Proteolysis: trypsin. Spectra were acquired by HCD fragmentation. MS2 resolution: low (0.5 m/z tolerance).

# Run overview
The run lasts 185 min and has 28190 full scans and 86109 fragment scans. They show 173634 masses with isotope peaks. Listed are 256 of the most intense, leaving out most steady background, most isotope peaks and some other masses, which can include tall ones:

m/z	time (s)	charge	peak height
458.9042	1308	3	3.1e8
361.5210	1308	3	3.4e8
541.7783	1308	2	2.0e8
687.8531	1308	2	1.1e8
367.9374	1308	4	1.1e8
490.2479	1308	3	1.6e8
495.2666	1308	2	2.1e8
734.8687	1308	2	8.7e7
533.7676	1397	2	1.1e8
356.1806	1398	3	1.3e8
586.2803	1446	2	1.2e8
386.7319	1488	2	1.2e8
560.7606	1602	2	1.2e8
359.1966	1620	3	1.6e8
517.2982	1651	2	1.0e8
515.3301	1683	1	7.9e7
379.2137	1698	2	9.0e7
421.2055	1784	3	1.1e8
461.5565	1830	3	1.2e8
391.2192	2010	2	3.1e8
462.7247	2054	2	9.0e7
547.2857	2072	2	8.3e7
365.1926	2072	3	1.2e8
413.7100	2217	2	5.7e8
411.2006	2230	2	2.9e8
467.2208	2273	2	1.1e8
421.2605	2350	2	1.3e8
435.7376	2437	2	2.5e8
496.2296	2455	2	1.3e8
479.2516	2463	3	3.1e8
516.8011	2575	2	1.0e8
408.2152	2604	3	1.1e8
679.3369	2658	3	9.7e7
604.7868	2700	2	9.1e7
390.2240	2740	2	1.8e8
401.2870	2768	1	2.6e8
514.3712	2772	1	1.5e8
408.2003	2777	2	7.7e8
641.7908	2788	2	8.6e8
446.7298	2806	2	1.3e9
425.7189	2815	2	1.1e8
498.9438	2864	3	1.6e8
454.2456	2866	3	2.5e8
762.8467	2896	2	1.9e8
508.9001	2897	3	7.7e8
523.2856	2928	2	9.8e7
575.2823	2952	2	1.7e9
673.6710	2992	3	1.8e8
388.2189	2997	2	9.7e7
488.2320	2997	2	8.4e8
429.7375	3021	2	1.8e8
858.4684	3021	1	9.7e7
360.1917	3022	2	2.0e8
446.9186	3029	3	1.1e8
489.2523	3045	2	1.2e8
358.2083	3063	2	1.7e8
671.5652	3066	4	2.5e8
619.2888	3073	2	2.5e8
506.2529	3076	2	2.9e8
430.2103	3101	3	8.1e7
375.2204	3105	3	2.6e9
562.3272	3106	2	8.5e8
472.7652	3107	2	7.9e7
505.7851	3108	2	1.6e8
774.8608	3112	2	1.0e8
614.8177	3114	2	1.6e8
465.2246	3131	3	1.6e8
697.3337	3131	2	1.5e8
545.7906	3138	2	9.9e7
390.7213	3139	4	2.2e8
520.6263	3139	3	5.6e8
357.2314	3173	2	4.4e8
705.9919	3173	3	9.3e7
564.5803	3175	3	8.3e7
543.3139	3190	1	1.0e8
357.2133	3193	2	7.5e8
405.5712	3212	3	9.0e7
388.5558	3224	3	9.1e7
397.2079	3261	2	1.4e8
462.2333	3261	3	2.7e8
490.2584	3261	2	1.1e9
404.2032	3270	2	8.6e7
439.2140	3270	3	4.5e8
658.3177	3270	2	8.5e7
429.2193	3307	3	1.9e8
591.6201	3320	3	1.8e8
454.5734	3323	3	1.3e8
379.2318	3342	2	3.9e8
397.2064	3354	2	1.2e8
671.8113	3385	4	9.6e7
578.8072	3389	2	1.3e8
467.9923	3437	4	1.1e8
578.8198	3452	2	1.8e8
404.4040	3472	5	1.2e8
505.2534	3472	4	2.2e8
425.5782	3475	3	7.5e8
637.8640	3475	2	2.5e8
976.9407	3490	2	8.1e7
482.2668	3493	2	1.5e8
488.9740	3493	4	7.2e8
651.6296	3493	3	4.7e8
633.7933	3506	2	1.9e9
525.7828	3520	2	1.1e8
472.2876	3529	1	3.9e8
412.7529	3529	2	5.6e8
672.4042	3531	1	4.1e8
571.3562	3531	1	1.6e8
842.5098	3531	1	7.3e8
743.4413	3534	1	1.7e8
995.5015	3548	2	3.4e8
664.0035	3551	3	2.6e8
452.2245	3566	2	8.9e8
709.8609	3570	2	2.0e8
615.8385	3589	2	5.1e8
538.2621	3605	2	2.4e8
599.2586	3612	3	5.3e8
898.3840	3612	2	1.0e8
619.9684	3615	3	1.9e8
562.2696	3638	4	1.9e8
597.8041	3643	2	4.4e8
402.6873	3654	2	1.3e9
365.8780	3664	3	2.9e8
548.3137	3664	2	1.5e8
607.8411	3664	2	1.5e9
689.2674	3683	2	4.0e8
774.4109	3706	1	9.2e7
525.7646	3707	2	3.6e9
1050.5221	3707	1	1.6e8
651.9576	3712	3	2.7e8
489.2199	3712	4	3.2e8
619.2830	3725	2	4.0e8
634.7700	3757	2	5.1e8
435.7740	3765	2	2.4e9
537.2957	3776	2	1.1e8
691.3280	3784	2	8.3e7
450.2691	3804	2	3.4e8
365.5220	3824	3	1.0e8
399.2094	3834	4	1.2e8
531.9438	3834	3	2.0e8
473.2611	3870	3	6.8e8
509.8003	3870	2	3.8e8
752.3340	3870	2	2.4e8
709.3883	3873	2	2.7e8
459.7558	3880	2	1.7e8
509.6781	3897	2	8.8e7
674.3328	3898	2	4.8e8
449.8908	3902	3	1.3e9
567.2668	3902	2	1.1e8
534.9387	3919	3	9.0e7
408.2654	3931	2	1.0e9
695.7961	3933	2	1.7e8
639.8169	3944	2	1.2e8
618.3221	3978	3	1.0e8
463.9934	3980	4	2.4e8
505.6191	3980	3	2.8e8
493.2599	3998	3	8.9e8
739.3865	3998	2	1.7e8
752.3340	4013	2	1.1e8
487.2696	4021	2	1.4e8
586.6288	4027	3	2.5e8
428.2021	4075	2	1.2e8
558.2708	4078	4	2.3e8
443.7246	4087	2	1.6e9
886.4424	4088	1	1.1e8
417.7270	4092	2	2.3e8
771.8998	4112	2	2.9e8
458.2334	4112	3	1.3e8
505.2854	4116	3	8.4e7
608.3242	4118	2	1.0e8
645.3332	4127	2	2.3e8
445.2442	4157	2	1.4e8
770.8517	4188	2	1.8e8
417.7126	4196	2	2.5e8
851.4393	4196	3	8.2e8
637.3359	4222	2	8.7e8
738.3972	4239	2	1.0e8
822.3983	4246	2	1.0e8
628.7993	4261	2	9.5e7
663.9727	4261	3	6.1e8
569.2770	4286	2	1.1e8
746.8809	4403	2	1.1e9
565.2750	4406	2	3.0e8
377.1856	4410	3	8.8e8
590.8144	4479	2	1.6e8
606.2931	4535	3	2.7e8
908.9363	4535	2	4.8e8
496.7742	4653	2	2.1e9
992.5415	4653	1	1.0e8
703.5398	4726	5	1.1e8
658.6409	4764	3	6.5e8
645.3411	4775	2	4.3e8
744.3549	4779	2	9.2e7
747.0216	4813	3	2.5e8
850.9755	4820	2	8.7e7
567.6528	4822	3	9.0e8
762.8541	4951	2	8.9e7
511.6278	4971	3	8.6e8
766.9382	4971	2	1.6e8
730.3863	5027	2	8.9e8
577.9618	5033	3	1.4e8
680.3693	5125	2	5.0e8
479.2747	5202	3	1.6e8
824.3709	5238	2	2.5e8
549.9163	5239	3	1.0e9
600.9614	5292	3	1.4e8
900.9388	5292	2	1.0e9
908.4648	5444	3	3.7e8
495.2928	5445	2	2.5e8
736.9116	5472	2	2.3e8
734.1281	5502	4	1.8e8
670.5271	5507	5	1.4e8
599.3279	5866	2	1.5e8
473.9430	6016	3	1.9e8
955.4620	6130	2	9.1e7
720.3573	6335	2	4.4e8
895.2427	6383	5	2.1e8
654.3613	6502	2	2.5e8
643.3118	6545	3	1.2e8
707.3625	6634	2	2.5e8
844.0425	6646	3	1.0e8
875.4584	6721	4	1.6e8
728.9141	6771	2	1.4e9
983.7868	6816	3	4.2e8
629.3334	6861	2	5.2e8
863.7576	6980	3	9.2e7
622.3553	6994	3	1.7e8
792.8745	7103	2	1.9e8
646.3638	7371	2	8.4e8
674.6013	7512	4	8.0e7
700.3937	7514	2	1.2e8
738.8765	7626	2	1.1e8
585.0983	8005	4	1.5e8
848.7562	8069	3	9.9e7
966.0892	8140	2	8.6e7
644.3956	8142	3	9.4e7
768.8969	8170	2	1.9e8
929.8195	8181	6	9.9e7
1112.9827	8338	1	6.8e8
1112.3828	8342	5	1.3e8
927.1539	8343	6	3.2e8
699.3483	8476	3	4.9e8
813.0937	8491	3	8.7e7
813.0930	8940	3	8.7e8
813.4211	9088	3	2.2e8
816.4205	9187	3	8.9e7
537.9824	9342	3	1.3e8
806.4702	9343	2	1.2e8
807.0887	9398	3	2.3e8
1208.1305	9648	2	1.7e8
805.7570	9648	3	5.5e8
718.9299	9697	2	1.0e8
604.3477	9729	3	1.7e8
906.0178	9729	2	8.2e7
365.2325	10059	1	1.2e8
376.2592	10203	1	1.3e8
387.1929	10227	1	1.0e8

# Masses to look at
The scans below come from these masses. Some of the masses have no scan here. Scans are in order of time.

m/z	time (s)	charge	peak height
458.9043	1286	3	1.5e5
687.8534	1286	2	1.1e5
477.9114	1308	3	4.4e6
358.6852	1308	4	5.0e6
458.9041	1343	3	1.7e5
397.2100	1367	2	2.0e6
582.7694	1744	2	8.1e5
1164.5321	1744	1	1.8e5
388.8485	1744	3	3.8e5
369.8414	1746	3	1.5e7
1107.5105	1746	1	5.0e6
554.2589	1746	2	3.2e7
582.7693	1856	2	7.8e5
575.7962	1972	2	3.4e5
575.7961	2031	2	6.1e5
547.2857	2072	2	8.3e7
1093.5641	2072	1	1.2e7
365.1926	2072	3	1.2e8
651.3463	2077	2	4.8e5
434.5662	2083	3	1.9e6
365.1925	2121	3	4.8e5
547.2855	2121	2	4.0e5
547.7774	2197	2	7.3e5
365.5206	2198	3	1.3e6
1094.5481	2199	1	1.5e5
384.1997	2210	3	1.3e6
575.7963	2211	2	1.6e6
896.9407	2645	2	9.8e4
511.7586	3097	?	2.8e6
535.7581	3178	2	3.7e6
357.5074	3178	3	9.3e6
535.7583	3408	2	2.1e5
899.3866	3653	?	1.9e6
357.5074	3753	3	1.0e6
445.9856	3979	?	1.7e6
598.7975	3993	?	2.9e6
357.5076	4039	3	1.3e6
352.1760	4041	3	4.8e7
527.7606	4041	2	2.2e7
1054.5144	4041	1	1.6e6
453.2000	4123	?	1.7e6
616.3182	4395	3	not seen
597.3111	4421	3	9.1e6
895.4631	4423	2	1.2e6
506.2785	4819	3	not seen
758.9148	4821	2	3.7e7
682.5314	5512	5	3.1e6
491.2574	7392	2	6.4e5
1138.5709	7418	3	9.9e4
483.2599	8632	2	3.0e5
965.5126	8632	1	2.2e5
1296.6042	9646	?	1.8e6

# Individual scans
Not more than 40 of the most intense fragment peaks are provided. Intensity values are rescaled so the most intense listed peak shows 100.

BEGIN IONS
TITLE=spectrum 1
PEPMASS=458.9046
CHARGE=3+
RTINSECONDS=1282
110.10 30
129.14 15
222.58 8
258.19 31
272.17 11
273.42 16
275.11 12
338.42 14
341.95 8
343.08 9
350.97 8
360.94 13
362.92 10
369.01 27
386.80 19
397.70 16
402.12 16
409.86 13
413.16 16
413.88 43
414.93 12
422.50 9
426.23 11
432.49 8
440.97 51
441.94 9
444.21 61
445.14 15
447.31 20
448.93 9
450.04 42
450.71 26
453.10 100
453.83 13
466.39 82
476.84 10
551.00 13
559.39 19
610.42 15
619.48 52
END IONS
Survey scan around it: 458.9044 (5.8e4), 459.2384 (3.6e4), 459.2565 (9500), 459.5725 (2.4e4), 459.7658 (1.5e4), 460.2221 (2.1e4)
Top hit: HHRDEQKPATR
Confidence in the match: 0.99
Assigned peaks:
110.10  H immonium
275.11  b2+
338.42  b5++
350.97  y6++
402.12  b6++
426.23  y4-H2O+
444.21  y4+
445.14  y4+ M+1
453.10  prec-H2O+++
466.39  b7++
551.00  y9++
619.48  y10++

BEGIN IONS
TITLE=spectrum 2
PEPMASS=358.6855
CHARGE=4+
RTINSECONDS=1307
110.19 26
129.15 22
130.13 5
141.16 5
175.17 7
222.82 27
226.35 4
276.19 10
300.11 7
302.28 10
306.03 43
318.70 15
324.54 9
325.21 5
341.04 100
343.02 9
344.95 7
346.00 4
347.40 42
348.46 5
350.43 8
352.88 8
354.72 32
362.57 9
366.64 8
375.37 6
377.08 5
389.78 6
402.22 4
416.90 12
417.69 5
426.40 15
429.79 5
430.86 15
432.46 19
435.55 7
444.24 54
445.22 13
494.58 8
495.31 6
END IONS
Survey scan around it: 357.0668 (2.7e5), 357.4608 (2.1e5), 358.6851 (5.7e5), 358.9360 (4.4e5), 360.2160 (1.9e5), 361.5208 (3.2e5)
Top hit: (+57.02)-HHRDEQKPATR
Confidence in the match: 0.25
Competing matches: HH(+57.02)RDEQKPATR [0.25]; H(+57.02)HRDEQKPATR [0.20]
Assigned peaks under the best match:
110.19  H immonium
175.17  y1+
222.82  y4++
276.19  y2+
302.28  b4++
347.40  y3+
366.64  b5++
430.86  b6++
444.24  y4+
445.22  y4+ M+1

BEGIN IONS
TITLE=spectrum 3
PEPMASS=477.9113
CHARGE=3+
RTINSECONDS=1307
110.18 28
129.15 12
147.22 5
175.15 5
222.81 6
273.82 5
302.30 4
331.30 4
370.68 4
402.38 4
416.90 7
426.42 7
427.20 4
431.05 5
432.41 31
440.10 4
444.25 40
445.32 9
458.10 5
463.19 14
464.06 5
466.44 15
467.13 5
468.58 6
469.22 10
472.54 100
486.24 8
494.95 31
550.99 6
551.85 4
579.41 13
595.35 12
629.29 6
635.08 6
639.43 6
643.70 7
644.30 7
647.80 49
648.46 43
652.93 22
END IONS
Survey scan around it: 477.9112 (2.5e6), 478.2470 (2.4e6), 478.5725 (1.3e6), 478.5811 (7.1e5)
Relative to scan 1, the neutral mass is about 57.02 Da heavier. Shared peaks include that scan's b6++ and y4+. Moved by the same mass, divided by the ion's charge: that scan's b7++ to 494.95, y9++ to 579.41, y10++ to 647.80.
Top hit: HHRDEQK(+57.02)PATR
Confidence in the match: 0.80
Assigned peaks:
110.18  H immonium
175.15  y1+
402.38  b6++
432.41  y10+++
444.25  y4+
445.32  y4+ M+1
494.95  b7++
579.41  y9++
647.80  y10++

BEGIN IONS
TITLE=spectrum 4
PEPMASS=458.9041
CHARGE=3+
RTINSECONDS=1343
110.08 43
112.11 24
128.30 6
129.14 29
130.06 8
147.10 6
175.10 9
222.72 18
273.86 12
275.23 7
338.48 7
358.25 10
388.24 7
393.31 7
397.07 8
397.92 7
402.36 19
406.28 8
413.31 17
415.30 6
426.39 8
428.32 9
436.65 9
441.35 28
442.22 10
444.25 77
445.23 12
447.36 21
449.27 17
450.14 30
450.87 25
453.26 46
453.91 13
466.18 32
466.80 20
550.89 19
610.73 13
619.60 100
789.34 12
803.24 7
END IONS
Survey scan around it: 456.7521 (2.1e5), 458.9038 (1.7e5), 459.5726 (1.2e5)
Same precursor as scan 1. The peaks in common include that scan's b2+, b5++, b6++, b7++, y4+ and y10++.
Top hit: HHRDEQKPATR
Confidence in the match: 0.99
Assigned peaks:
110.08  H immonium
175.10  y1+
222.72  y4++
273.86  b4++
275.23  b2+
338.48  b5++
393.31  b6-H2O++
402.36  b6++
406.28  y7-H2O++
413.31  b3-H2O+ or y10+++
415.30  y7++
426.39  y4-H2O+
444.25  y4+
445.23  y4+ M+1
453.26  prec-H2O+++
466.18  b7++
619.60  y10++
803.24  b6+

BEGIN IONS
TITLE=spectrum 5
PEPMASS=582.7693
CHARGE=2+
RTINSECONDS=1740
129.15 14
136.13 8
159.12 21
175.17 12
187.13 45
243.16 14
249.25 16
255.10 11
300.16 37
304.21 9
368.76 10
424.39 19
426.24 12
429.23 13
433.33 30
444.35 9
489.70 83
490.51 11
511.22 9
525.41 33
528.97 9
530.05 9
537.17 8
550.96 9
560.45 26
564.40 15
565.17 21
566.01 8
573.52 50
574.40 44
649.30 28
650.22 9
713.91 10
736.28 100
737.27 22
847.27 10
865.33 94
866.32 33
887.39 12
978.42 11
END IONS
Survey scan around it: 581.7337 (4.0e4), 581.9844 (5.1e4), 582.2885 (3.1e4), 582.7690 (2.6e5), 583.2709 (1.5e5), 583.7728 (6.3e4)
Top hit: DALESC(+57.02)K(+57.02)ER
Confidence in the match: 0.75
Assigned peaks:
159.12  a2+
175.17  y1+
187.13  b2+
300.16  b3+
304.21  y2+
368.76  y5++
429.23  b4+
433.33  y6++
489.70  y7++
525.41  y8++
573.52  prec-H2O++
649.30  y4+
650.22  y4+ M+1
736.28  y5+
737.27  y5+ M+1
865.33  y6+
866.32  y6+ M+1
978.42  y7+

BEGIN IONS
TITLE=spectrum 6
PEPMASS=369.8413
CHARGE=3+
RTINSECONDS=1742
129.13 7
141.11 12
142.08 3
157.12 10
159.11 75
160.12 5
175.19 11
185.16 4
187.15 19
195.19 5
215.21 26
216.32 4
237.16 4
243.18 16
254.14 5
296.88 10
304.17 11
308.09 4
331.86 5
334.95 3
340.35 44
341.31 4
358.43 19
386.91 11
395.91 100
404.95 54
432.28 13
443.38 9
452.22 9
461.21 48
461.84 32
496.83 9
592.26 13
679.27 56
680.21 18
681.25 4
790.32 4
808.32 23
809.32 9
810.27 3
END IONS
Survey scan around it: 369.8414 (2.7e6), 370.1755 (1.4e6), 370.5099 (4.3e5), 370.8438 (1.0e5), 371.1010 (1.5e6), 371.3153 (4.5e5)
Top hit: DALESC(+57.02)KER
Confidence in the match: 0.99
Assigned peaks:
157.12  y1-H2O+
159.11  a2+
175.19  y1+
187.15  b2+
215.21  b4++
296.88  y4++
304.17  y2+
308.09  y7+++
340.35  y5++
395.91  y6-H2O++
404.95  y6++
432.28  y3+
452.22  y7-H2O++
461.21  y7++
496.83  y8++
592.26  y4+
679.27  y5+
680.21  y5+ M+1
790.32  y6-H2O+
808.32  y6+
809.32  y6+ M+1

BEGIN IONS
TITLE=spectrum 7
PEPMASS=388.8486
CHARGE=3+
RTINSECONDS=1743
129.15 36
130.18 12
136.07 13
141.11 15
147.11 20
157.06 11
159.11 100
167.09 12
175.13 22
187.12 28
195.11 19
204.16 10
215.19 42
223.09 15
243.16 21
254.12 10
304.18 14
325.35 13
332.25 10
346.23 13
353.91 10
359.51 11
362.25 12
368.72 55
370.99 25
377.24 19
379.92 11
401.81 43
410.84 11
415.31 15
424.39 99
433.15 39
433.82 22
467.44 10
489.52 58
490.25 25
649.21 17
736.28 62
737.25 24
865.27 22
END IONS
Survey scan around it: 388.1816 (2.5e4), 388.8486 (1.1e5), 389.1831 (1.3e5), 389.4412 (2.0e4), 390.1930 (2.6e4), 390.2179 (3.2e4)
Compared with scan 6, the neutral mass is about 57.02 Da heavier. Shared peaks include scan 6's b2+, b4++, y1+ and y2+. Moved by the same mass, divided by the ion's charge: that scan's y4+ to 649.21, y4++ to 325.35, y5+ to 736.28, y5++ to 368.72, y6+ to 865.27.
Top hit: DALESC(+57.02)K(+57.02)ER
Confidence in the match: 0.90
Assigned peaks:
157.06  y1-H2O+
159.11  a2+
175.13  y1+
187.12  b2+
215.19  b4++
304.18  y2+
325.35  y4++
368.72  y5++
424.39  y6-H2O++
433.15  y6++
489.52  y3+ or y7++
649.21  y4+
736.28  y5+
737.25  y5+ M+1
865.27  y6+

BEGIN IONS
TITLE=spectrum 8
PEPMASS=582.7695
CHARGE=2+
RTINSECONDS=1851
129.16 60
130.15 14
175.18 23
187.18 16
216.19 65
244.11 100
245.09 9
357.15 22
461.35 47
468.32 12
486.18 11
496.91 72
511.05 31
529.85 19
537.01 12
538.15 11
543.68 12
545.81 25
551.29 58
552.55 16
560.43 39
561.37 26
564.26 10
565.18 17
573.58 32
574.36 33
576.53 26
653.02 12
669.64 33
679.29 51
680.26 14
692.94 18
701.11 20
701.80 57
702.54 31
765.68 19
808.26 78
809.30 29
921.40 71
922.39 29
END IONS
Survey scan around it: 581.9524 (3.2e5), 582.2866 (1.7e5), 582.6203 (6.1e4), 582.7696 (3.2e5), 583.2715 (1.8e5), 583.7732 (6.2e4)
Relative to scan 6, this peptide measures about 57.02 Da heavier. The peaks in common include scan 6's y1+, y5+, y6+, y7++ and y8++. Shifted by that mass: scan 6's b2+ to 244.11.
Top hit: (+57.02)-DALESC(+57.02)KER
Confidence in the match: 0.55
Competing matches: D(+57.02)ALESC(+57.02)KER [0.35]
Assigned peaks under the best match:
175.18  y1+
216.19  a2+
244.11  b2+
357.15  b3+
461.35  y7++
486.18  b4+
496.91  y8++
573.58  prec-H2O++
679.29  y5+
680.26  y5+ M+1
808.26  y6+
809.30  y6+ M+1
921.40  y7+
922.39  y7+ M+1

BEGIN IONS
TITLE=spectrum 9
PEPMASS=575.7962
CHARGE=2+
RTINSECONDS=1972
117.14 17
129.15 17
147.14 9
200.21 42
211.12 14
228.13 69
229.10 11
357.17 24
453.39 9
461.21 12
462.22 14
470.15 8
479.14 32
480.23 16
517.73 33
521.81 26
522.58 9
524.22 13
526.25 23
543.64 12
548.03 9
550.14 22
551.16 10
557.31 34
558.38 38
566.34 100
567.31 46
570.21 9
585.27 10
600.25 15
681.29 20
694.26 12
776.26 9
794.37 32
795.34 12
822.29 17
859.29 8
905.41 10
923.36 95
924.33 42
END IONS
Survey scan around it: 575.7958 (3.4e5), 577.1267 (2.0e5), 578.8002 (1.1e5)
Top hit: VQELDPAGH(+57.02)K
Confidence in the match: 0.70
Assigned peaks:
129.15  y1-H2O+
147.14  y1+
200.21  a2+
211.12  b2-NH3+
228.13  b2+
357.17  b3+
453.39  y8-H2O++ or b4-NH3+
462.22  y8++
470.15  b4+
526.25  y9++
566.34  y5+
585.27  b5+
681.29  y6+
794.37  y7+
795.34  y7+ M+1
905.41  y8-H2O+
923.36  y8+
924.33  y8+ M+1

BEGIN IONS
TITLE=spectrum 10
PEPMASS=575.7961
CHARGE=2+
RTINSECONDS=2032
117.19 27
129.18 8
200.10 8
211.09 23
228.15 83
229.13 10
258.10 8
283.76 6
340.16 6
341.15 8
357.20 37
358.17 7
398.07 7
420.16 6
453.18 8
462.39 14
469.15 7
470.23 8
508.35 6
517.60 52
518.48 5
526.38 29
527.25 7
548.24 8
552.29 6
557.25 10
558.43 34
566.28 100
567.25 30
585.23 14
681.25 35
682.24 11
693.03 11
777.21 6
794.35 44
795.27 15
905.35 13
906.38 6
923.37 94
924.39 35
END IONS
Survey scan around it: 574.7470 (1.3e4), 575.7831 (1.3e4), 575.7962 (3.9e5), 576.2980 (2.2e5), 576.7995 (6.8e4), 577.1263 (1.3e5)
Top hit: VQELDPAGH(+57.02)K
Confidence in the match: 0.70
Assigned peaks:
200.10  a2+
211.09  b2-NH3+
228.15  b2+
283.76  y5++
340.16  b3-NH3+
341.15  y2+
357.20  b3+
358.17  b3+ M+1
453.18  b4-NH3+
462.39  y8++
469.15  y4+
470.23  b4+
526.38  y9++
548.24  y5-H2O+
557.25  a5+
566.28  y5+
585.23  b5+
681.25  y6+
794.35  y7+
795.27  y7+ M+1
905.35  y8-H2O+
923.37  y8+
924.39  y8+ M+1

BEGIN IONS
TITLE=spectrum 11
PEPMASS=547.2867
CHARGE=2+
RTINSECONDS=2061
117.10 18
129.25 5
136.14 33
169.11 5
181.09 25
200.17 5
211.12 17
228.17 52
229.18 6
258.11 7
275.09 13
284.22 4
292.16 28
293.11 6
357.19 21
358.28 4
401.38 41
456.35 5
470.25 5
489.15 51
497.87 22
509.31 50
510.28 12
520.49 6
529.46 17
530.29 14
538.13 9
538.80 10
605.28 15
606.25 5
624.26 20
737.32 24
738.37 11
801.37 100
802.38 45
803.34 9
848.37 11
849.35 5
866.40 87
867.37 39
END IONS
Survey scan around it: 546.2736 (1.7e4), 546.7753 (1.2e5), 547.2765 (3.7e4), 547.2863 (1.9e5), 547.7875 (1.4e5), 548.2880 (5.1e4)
Top hit: VQELDPAGHK
Confidence in the match: 0.99
Assigned peaks:
200.17  a2+
211.12  b2-NH3+
228.17  b2+
284.22  y2+
357.19  b3+
358.28  b3+ M+1
470.25  b4+
497.87  y9++
509.31  y5+
510.28  y5+ M+1
538.13  prec-H2O++
624.26  y6+
737.32  y7+
738.37  y7+ M+1
848.37  y8-H2O+
866.40  y8+
867.37  y8+ M+1

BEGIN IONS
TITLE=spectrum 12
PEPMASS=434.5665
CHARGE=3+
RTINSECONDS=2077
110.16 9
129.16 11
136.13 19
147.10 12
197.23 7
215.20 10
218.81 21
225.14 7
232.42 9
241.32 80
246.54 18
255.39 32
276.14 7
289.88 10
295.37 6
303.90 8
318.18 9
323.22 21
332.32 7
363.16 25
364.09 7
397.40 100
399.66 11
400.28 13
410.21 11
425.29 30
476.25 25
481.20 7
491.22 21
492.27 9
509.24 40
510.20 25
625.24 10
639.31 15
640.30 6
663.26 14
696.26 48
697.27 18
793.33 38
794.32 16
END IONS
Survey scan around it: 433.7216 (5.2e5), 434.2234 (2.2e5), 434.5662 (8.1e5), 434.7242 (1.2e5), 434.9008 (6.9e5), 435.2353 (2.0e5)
Top hit: HK(+57.02)SVPGYLSEK
Confidence in the match: 0.40
Competing matches: (+57.02)-HKSVPGYLSEK [0.20]; H(+57.02)KSVPGYLSEK [0.15]
Assigned peaks under the best match:
129.16  y1-H2O+
136.13  Y immonium
147.10  y1+
255.39  b4++
276.14  y2+
303.90  b5++
323.22  b2+ or b6-H2O++
332.32  b6++
363.16  y3+
364.09  y3+ M+1
397.40  y7++
410.21  b3+
476.25  y4+
491.22  b4-H2O+
509.24  b4+
639.31  y5+
640.30  y5+ M+1
663.26  b6+
696.26  y6+
697.27  y6+ M+1
793.33  y7+
794.32  y7+ M+1

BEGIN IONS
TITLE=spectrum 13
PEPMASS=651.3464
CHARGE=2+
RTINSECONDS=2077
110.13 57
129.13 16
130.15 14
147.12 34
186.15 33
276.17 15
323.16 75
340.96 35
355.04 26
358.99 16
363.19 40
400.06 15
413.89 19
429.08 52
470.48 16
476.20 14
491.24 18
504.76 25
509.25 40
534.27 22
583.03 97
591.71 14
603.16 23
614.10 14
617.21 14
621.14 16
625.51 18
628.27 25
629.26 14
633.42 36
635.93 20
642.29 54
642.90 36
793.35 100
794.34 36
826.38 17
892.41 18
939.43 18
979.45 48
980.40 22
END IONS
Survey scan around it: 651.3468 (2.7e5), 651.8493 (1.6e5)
Top hit: HK(+57.02)SVPGYLSEK
Confidence in the match: 0.65
Competing matches: H(+57.02)KSVPGYLSEK [0.10]
Assigned peaks under the best match:
129.13  y1-H2O+
147.12  y1+
276.17  y2+
323.16  b2+
363.19  y3+
413.89  b7++
476.20  y4+
491.24  b4-H2O+
509.25  b4+
583.03  y10++
642.29  prec-H2O++
793.35  y7+
794.34  y7+ M+1
826.38  b7+
892.41  y8+
939.43  b8+
979.45  y9+
980.40  y9+ M+1

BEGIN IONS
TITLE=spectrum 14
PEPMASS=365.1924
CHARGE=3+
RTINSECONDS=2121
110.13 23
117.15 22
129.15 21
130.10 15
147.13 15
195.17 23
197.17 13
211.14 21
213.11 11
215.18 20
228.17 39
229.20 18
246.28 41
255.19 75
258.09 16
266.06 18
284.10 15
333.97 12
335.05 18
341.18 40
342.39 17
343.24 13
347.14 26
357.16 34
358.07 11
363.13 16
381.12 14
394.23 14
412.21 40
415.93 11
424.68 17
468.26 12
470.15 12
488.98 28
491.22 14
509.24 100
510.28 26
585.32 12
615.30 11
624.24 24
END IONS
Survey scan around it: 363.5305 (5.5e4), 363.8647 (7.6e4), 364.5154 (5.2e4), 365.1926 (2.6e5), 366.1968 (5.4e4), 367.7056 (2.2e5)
Same neutral mass as scan 11, in a different charge state. Recurring here: scan 11's b2+, b3+, b4+, y5+ and y6+.
Top hit: VQELDPAGHK
Confidence in the match: 0.99
Assigned peaks:
110.13  H immonium
147.13  y1+
228.17  b2+
255.19  y5++
284.10  y2+ or b5-H2O++
341.18  y3+
357.16  b3+
358.07  b3+ M+1
394.23  y4-H2O+
412.21  y4+
470.15  b4+
509.24  y5+
510.28  y5+ M+1
585.32  b5+
624.24  y6+

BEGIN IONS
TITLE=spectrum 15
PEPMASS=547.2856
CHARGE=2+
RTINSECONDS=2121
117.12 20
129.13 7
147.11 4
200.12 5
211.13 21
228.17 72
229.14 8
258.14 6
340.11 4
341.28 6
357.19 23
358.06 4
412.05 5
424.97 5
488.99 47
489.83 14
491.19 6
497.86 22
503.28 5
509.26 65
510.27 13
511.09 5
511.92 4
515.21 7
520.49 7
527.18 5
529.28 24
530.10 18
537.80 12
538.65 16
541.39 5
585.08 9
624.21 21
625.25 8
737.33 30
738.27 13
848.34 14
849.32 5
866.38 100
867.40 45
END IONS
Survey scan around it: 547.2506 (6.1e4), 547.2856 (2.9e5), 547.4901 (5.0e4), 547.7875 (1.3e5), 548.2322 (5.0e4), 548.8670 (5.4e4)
The same neutral mass as scan 14, at another charge and at about the same time. Recurring here: scan 14's b2+, b3+, b5+, y1+, y3+, y4+, y5+ and y6+.
Top hit: VQELDPAGHK
Confidence in the match: 0.99
Assigned peaks:
129.13  y1-H2O+
147.11  y1+
200.12  a2+
211.13  b2-NH3+
228.17  b2+
340.11  b3-NH3+
341.28  y3+
357.19  b3+
358.06  b3+ M+1
412.05  y4+
488.99  y9-H2O++
491.19  y5-H2O+
497.86  y9++
509.26  y5+
510.27  y5+ M+1
585.08  b5+
624.21  y6+
625.25  y6+ M+1
737.33  y7+
738.27  y7+ M+1
848.34  y8-H2O+
866.38  y8+
867.40  y8+ M+1

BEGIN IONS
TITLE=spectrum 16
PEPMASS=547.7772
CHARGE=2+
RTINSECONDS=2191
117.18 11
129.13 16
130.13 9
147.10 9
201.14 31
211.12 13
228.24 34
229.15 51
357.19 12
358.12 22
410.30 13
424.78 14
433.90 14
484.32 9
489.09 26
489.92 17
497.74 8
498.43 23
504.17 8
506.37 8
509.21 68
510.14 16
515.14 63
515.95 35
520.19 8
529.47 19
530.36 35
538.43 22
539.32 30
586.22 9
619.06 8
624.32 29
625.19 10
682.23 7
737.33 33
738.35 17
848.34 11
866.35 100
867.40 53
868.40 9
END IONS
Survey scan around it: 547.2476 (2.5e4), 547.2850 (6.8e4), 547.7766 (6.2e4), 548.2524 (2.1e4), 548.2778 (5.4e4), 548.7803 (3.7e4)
Relative to scan 11, the neutral mass is about 0.98 Da heavier. Shared peaks include scan 11's y5+, y6+, y7+ and y8+.
Top hit: VQ(+0.98)ELDPAGHK
Confidence in the match: 0.95
Assigned peaks:
129.13  y1-H2O+
147.10  y1+
201.14  a2+
211.12  b2-H2O+
229.15  b2+
358.12  b3+
424.78  y8-H2O++
433.90  y8++
498.43  y9++
509.21  y5+
510.14  y5+ M+1
586.22  b5+
624.32  y6+
625.19  y6+ M+1
737.33  y7+
738.35  y7+ M+1
848.34  y8-H2O+
866.35  y8+
867.40  y8+ M+1

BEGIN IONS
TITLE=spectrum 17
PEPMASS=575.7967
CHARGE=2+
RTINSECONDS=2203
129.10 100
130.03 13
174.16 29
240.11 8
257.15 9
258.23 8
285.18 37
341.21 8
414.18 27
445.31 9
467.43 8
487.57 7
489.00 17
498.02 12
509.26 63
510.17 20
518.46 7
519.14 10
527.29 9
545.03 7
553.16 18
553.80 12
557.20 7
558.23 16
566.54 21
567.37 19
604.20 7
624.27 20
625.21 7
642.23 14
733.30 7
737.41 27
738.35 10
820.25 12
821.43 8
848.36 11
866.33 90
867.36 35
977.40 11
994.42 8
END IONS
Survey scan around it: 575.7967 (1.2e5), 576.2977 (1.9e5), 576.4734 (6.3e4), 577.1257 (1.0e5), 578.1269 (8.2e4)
Against scan 11, the neutral mass is about 57.02 Da heavier. The peaks in common include scan 11's y5+, y7+, y8+ and y9++. Moved by the same mass: scan 11's b2+ to 285.18, b3+ to 414.18, b4+ to 527.29, y2+ to 341.21 (y3+ here).
Top hit: (+57.02)-VQELDPAGHK
Confidence in the match: 0.80
Assigned peaks:
129.10  a1+
257.15  a2+
285.18  b2+
341.21  y3+
414.18  b3+
498.02  y9++
509.26  y5+
527.29  b4+
624.27  y6+ or b5-H2O+
642.23  b5+
737.41  y7+
738.35  y7+ M+1
848.36  y8-H2O+
866.33  y8+
977.40  y9-NH3+
994.42  y9+

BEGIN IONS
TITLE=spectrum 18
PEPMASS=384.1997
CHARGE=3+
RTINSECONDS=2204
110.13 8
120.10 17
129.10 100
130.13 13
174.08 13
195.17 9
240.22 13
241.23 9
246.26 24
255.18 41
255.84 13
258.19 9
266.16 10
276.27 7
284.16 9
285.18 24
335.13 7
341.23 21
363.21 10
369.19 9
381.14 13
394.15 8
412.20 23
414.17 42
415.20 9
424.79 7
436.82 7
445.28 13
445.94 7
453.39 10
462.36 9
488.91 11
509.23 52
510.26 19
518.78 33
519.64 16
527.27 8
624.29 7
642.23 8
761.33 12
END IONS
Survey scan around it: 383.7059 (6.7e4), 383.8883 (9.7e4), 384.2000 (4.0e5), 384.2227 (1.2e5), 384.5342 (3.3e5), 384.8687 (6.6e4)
Against scan 11, this peptide measures about 57.02 Da heavier. Shared peaks include scan 11's y2+ and y5+. Shifted by that mass: scan 11's b2+ to 285.18, b3+ to 414.17, b4+ to 527.27.
Top hit: (+57.02)-VQELDPAGHK
Confidence in the match: 0.75
Assigned peaks:
110.13  H immonium
129.10  a1+ or y1-H2O+
255.18  y5++
266.16  y2-H2O+
284.16  y2+
285.18  b2+
341.23  y3+
369.19  y7++
394.15  y4-H2O+
412.20  y4+
414.17  b3+
415.20  b3+ M+1
424.79  y8-H2O++
488.91  y9-H2O++
509.23  y5+
527.27  b4+
642.23  b5+

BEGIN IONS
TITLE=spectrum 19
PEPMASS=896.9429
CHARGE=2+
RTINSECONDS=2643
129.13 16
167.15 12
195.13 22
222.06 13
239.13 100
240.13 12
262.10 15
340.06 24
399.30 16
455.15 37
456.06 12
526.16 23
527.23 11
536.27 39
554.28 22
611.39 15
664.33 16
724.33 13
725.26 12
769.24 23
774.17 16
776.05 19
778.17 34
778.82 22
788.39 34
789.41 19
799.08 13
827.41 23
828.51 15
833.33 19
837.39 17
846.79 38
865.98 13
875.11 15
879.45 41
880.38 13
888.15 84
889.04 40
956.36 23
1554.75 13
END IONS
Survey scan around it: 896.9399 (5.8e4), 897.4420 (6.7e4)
Top hit: THTDVGLLEYQHHSR
Confidence in the match: 0.99
Assigned peaks:
222.06  b2-NH3+
239.13  b2+
262.10  y2+
340.06  b3+
399.30  y3+
455.15  b4+
456.06  b4+ M+1
536.27  y4+
554.28  b5+
611.39  b6+ or y10-H2O++
664.33  y5+
724.33  b7+
778.17  y13++
827.41  y6+
828.51  y6+ M+1
837.39  b8+
846.79  y14++
888.15  prec-H2O++
956.36  y7+
1554.75  y13+

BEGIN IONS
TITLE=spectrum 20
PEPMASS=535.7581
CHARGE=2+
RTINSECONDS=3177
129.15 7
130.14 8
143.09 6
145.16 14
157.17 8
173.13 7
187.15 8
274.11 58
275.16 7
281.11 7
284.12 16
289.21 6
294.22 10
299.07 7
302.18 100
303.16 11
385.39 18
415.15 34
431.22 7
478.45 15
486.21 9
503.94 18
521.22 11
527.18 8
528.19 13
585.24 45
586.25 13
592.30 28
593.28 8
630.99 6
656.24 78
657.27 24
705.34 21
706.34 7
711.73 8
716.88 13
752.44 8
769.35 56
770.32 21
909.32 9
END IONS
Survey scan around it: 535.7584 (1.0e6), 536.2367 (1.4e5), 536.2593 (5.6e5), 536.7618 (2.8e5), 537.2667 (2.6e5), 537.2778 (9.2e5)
Top hit: DWLAGPHM(+15.99)K
Confidence in the match: 0.99
Assigned peaks:
129.15  y1-H2O+
130.14  y1-NH3+
274.11  a2+
284.12  b2-H2O+
294.22  y2+
302.18  b2+
385.39  y7++
415.15  b3+
431.22  y3+
478.45  y8++
486.21  b4+
528.19  y4+
585.24  y5+
586.25  y5+ M+1
656.24  y6+
657.27  y6+ M+1
752.44  y7-NH3+
769.35  y7+
770.32  y7+ M+1

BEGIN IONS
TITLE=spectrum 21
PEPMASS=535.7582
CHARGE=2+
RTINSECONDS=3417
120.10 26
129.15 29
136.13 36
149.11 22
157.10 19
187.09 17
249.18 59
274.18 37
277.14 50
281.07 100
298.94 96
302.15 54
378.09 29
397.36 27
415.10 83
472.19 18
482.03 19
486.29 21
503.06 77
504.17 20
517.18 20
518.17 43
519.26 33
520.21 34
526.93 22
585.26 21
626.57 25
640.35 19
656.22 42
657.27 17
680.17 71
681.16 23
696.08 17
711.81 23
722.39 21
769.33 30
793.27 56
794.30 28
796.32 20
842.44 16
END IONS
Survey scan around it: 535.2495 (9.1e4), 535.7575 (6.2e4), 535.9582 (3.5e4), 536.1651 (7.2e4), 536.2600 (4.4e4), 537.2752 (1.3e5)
Same precursor as scan 20, but 4 min later. Shared peaks include scan 20's b2+, b3+, b4+, y5+, y6+ and y7+.
Top hit: DWLAGPHM(+15.99)K
Confidence in the match: 0.95
Assigned peaks:
129.15  y1-H2O+
274.18  a2+
302.15  b2+
415.10  b3+
486.29  b4+
526.93  prec-H2O++
585.26  y5+
640.35  b6+
656.22  y6+
657.27  y6+ M+1
769.33  y7+

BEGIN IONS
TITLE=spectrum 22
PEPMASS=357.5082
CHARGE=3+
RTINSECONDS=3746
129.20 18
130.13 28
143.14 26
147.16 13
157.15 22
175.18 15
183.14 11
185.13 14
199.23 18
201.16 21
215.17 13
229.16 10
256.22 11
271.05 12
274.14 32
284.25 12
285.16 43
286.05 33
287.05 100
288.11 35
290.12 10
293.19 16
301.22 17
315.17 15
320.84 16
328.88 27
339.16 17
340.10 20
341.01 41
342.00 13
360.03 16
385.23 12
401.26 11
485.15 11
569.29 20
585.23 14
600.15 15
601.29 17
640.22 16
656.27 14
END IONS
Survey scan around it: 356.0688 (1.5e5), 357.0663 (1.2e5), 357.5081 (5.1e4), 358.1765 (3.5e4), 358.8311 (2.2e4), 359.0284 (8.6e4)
Same neutral mass as scan 21, at another charge, but 5 min later. Recurring here: that scan's b6+, y5+ and y6+.
Top hit: DWLAGPHM(+15.99)K
Confidence in the match: 0.98
Assigned peaks:
129.20  y1-H2O+
130.13  y1-NH3+
147.16  y1+
274.14  a2+
293.19  y5++
320.84  b6++
328.88  y6++
385.23  y7++
585.23  y5+
640.22  b6+
656.27  y6+

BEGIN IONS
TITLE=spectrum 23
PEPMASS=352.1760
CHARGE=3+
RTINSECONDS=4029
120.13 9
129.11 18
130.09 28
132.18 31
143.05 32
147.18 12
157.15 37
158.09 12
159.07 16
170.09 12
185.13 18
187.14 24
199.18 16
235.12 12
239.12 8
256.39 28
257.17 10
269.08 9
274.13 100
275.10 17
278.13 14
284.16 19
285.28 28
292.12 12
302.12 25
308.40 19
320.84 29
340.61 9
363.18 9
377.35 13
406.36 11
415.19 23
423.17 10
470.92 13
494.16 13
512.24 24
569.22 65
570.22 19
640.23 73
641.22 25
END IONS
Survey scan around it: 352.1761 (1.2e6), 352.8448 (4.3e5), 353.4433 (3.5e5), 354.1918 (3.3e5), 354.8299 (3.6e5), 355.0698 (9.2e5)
Compared with scan 20, this peptide measures about 16.00 Da lighter. Recurring here: scan 20's b2+. Moved by the same mass, divided by the ion's charge: scan 20's y2+ to 278.13, y4+ to 512.24, y5+ to 569.22, y7++ to 377.35.
Top hit: DWLAGPHMK
Confidence in the match: 0.99
Assigned peaks:
129.11  y1-H2O+
130.09  y1-NH3+
147.18  y1+
159.07  W immonium
274.13  a2+
278.13  y2+
285.28  y5++
302.12  b2+
320.84  y6++ or b6++
377.35  y7++
415.19  y3+ or b3+
512.24  y4+
569.22  y5+
570.22  y5+ M+1
640.23  y6+ or b6+

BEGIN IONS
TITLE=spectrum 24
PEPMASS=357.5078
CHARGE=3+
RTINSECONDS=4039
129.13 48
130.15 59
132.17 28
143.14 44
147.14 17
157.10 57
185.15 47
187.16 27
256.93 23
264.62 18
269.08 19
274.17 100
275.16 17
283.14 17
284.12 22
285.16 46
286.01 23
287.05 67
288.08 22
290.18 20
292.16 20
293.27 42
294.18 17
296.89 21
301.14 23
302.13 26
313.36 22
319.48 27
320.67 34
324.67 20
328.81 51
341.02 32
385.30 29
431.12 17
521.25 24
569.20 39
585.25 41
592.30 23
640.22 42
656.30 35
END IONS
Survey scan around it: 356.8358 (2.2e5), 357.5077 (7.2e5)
The same neutral mass as scan 20, at another charge, but 14 min later. Recurring here: scan 20's b2+, y3+, y5+, y6+ and y7++.
Top hit: DWLAGPHM(+15.99)K
Confidence in the match: 0.99
Assigned peaks:
129.13  y1-H2O+
147.14  y1+
264.62  y4++
274.17  a2+
284.12  b2-H2O+
293.27  y5++
302.13  b2+
320.67  b6++
328.81  y6++
385.30  y7++
431.12  y3+
585.25  y5+
640.22  b6+
656.30  y6+

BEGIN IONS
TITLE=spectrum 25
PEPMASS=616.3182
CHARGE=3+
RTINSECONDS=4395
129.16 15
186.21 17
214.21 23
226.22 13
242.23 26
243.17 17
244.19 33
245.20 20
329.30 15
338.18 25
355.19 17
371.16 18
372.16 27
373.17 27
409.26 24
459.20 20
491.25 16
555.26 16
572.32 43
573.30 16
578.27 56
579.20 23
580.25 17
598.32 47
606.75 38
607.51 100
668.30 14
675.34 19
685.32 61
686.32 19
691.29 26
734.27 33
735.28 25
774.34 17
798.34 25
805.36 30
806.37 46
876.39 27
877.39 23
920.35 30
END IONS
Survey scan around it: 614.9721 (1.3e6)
Top hit: SDK(+57.02)AILLENDLSTENK
Confidence in the match: 0.35
Competing matches: (+57.02)-SDKAILLENDLSTENK [0.35]
Assigned peaks under the best match:
129.16  y1-H2O+
371.16  b3-NH3+
372.16  y3-H2O+
459.20  b4+
491.25  y4+
555.26  b5-NH3+
572.32  b5+
573.30  b5+ M+1
578.27  y5+
579.20  y5+ M+1
668.30  b6-NH3+
685.32  b6+
686.32  b6+ M+1
691.29  y6+
798.34  b7+
806.37  y7+
920.35  y8+

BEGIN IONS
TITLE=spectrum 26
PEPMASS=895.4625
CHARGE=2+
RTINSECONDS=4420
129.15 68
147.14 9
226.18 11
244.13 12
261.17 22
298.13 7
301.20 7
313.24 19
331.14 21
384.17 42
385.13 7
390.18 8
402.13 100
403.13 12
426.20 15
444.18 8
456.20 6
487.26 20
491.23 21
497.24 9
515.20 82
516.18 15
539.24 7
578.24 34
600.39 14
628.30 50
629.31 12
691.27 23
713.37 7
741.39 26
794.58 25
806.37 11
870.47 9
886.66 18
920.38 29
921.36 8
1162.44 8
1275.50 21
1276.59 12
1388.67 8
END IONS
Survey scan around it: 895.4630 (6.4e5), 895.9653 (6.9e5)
Top hit: SDKAILLENDLSTENK
Confidence in the match: 0.99
Assigned peaks:
129.15  y1-H2O+
147.14  y1+
244.13  y2-NH3+
261.17  y2+
313.24  b3-H2O+
331.14  b3+
384.17  b4-H2O+
390.18  y3+
402.13  b4+
403.13  b4+ M+1
487.26  a5+
491.23  y4+
497.24  b5-H2O+
515.20  b5+
516.18  b5+ M+1
578.24  y5+
600.39  a6+
628.30  b6+
629.31  b6+ M+1
691.27  y6+
713.37  a7+
741.39  b7+
794.58  y14++
806.37  y7+
870.47  b8+
886.66  prec-H2O++
920.38  y8+
921.36  y8+ M+1
1162.44  y10+
1275.50  y11+
1276.59  y11+ M+1
1388.67  y12+

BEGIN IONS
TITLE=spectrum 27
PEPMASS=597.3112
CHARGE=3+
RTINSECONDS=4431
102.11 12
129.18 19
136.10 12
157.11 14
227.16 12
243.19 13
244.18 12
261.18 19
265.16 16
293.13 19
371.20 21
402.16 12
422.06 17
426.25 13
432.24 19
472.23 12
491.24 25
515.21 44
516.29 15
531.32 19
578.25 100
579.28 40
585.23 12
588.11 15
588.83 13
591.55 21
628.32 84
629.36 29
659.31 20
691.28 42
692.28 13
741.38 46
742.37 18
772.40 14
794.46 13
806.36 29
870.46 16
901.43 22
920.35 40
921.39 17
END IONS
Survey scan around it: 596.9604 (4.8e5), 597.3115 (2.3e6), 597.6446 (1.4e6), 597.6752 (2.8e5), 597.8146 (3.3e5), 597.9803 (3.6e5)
The same neutral mass as scan 26, at another charge and at about the same time. Shared peaks include scan 26's b8+, y2+, y4+, y5+, y6+, y7+, y8+ and y14++.
Top hit: SDKAILLENDLSTENK
Confidence in the match: 0.99
Assigned peaks:
102.11  b2++
243.19  y2-H2O+
261.18  y2+
371.20  b7++
402.16  b4+
491.24  y4+
515.21  b5+
516.29  b5+ M+1
578.25  y5+
579.28  y5+ M+1
591.55  prec-H2O+++
628.32  b6+
629.36  b6+ M+1
691.28  y6+
692.28  y6+ M+1
741.38  b7+
742.37  b7+ M+1
794.46  y14++
806.36  y7+
870.46  b8+
920.35  y8+
921.39  y8+ M+1

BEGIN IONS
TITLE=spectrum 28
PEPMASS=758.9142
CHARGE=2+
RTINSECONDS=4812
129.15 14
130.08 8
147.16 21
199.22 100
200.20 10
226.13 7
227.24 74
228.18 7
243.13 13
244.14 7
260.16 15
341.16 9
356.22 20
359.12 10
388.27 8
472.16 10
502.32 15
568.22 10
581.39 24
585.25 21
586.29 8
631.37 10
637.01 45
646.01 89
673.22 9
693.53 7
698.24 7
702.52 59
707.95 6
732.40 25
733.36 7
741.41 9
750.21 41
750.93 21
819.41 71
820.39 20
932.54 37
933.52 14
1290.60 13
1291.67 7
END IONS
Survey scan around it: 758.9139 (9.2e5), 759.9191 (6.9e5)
Top hit: LLENDLSTENKLK
Confidence in the match: 0.99
Assigned peaks:
129.15  y1-H2O+
147.16  y1+
199.22  a2+
227.24  b2+
243.13  y2-NH3+
260.16  y2+
356.22  b3+
388.27  y3+
502.32  y4+
568.22  b5-NH3+
581.39  y10++
585.25  b5+
586.29  b5+ M+1
631.37  y5+
637.01  y11-H2O++
646.01  y11++
693.53  y12-H2O++
698.24  b6+
702.52  y12++
732.40  y6+
733.36  y6+ M+1
750.21  prec-H2O++
819.41  y7+
820.39  y7+ M+1
932.54  y8+
933.52  y8+ M+1
1290.60  y11+
1291.67  y11+ M+1

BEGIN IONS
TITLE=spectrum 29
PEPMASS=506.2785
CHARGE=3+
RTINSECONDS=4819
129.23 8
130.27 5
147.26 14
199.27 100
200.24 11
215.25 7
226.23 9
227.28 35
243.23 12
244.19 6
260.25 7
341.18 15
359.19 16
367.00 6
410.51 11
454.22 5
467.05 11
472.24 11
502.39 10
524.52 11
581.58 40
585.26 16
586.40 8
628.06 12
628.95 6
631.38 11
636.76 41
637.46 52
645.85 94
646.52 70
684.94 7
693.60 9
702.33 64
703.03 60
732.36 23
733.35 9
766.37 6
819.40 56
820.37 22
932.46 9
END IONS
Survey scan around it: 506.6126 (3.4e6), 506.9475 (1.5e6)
The same neutral mass as scan 28, in a different charge state and at about the same time. The peaks in common include that scan's y4+, y5+, y6+, y7+, y8+, y10++, y11++ and y12++.
Top hit: LLENDLSTENKLK
Confidence in the match: 0.99
Assigned peaks:
129.23  y1-H2O+
147.26  y1+
199.27  a2+
227.28  b2+
243.23  y2-NH3+
260.25  y2+
367.00  y6++
410.51  y7++
467.05  y8++
502.39  y4+
524.52  y9++
581.58  y10++
585.26  b5+
631.38  y5+
645.85  y11++
693.60  y12-H2O++
702.33  y12++
732.36  y6+
733.35  y6+ M+1
819.40  y7+
820.37  y7+ M+1
932.46  y8+

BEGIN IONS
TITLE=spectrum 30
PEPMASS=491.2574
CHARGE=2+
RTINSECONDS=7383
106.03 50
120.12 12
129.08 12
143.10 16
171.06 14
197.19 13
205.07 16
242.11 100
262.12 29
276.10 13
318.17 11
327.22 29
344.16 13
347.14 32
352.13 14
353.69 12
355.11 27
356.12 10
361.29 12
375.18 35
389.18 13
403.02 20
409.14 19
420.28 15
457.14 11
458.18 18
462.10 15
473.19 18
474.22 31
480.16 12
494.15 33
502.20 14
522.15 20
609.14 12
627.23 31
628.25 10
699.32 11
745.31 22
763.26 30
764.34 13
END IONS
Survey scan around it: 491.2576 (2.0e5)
Top hit: AGLLFGM(+15.99)GLS
Confidence in the match: 0.99
Assigned peaks:
106.03  y1+
120.12  F immonium
129.08  b2+
242.11  b3+
276.10  y3+
327.22  a4+
355.11  b4+
462.10  y5-H2O+
480.16  y5+
502.20  b5+
627.23  y6+
628.25  y6+ M+1
745.31  b8-H2O+
763.26  b8+
764.34  b8+ M+1

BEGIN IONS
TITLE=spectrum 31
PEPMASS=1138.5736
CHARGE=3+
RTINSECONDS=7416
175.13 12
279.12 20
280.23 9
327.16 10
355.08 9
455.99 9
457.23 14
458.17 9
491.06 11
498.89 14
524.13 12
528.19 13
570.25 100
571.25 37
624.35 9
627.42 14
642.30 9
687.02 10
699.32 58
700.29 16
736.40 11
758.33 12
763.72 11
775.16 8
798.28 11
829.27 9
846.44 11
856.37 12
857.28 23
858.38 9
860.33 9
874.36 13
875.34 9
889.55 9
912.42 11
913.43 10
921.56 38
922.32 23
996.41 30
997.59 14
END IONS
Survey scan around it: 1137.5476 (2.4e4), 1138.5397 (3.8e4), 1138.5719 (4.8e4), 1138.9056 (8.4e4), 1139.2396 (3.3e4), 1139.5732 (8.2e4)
Top hit: QGSPNGYAVLLATQATPSGLGTEGM(+15.99)PTVEPGLQR
Confidence in the match: 0.90
Assigned peaks:
175.13  y1+
498.89  y9++
524.13  b6-NH3+
570.25  y5+
571.25  y5+ M+1
699.32  y6+
700.29  y6+ M+1
775.16  b8+
798.28  y7+
856.37  b9-H2O+
857.28  b9-NH3+
858.38  b9-NH3+ M+1
874.36  b9+
875.34  b9+ M+1
912.42  y18-H2O++
921.56  y18++
996.41  y9+
997.59  y9+ M+1

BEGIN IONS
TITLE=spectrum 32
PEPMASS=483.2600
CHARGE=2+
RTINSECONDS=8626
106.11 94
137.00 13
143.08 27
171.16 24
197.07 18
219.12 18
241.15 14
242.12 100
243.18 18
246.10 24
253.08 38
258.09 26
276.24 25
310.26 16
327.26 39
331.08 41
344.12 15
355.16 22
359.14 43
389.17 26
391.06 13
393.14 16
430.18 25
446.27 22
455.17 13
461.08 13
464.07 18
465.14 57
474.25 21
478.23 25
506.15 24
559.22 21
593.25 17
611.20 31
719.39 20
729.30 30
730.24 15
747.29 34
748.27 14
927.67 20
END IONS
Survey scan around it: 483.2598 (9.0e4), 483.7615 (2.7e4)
Compared with scan 30, this peptide measures about 15.99 Da lighter. Shared peaks include scan 30's b3+, b4+, y1+ and y3+. Moved by the same mass: scan 30's b8+ to 747.29, y5+ to 464.07, y6+ to 611.20.
Top hit: AGLLFGMGLS
Confidence in the match: 0.99
Assigned peaks:
106.11  y1+
219.12  y2+
242.12  b3+
258.09  y3-H2O+
276.24  y3+
355.16  b4+
389.17  y4-H2O+
464.07  y5+
559.22  b6+
593.25  y6-H2O+
611.20  y6+
729.30  b8-H2O+
730.24  b8-H2O+ M+1
747.29  b8+
748.27  b8+ M+1

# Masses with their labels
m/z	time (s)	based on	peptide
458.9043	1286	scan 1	HHRDEQKPATR
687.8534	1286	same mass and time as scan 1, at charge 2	HHRDEQKPATR
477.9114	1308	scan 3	HHRDEQK(+57.02)PATR (uncertain)
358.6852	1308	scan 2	(+57.02)-HHRDEQKPATR (only a guess)
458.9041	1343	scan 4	HHRDEQKPATR
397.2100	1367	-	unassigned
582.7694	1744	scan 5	DALESC(+57.02)K(+57.02)ER (uncertain)
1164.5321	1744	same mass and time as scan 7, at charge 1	DALESC(+57.02)K(+57.02)ER
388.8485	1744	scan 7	DALESC(+57.02)K(+57.02)ER
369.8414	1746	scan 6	DALESC(+57.02)KER
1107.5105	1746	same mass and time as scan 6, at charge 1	DALESC(+57.02)KER
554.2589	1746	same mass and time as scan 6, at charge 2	DALESC(+57.02)KER
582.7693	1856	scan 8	(+57.02)-DALESC(+57.02)KER (site uncertain)
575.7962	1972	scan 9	VQELDPAGH(+57.02)K (uncertain)
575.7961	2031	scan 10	VQELDPAGH(+57.02)K (uncertain)
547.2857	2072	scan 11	VQELDPAGHK
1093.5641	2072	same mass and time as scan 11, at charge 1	VQELDPAGHK
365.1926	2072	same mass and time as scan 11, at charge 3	VQELDPAGHK
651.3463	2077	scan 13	HK(+57.02)SVPGYLSEK (uncertain)
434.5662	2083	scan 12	HK(+57.02)SVPGYLSEK (only a guess)
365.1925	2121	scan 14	VQELDPAGHK
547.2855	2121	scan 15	VQELDPAGHK
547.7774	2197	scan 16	VQ(+0.98)ELDPAGHK
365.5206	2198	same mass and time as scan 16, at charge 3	VQ(+0.98)ELDPAGHK
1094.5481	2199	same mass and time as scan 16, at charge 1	VQ(+0.98)ELDPAGHK
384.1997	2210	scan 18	(+57.02)-VQELDPAGHK (uncertain)
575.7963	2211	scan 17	(+57.02)-VQELDPAGHK (uncertain)
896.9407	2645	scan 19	THTDVGLLEYQHHSR
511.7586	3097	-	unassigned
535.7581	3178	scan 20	DWLAGPHM(+15.99)K
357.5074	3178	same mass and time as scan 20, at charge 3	DWLAGPHM(+15.99)K
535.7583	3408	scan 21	DWLAGPHM(+15.99)K
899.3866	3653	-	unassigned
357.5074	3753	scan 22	DWLAGPHM(+15.99)K
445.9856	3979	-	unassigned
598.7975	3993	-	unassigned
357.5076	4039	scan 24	DWLAGPHM(+15.99)K
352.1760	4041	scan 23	DWLAGPHMK
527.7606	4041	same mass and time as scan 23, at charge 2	DWLAGPHMK
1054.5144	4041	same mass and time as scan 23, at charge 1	DWLAGPHMK
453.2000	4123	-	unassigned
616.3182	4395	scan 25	SDK(+57.02)AILLENDLSTENK (only a guess)
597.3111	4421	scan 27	SDKAILLENDLSTENK
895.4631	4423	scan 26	SDKAILLENDLSTENK
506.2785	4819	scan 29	LLENDLSTENKLK
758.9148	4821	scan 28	LLENDLSTENKLK
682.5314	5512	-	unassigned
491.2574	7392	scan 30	AGLLFGM(+15.99)GLS
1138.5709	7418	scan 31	QGSPNGYAVLLATQATPSGLGTEGM(+15.99)PTVEPGLQR
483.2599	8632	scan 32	AGLLFGMGLS
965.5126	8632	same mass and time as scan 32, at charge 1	AGLLFGMGLS
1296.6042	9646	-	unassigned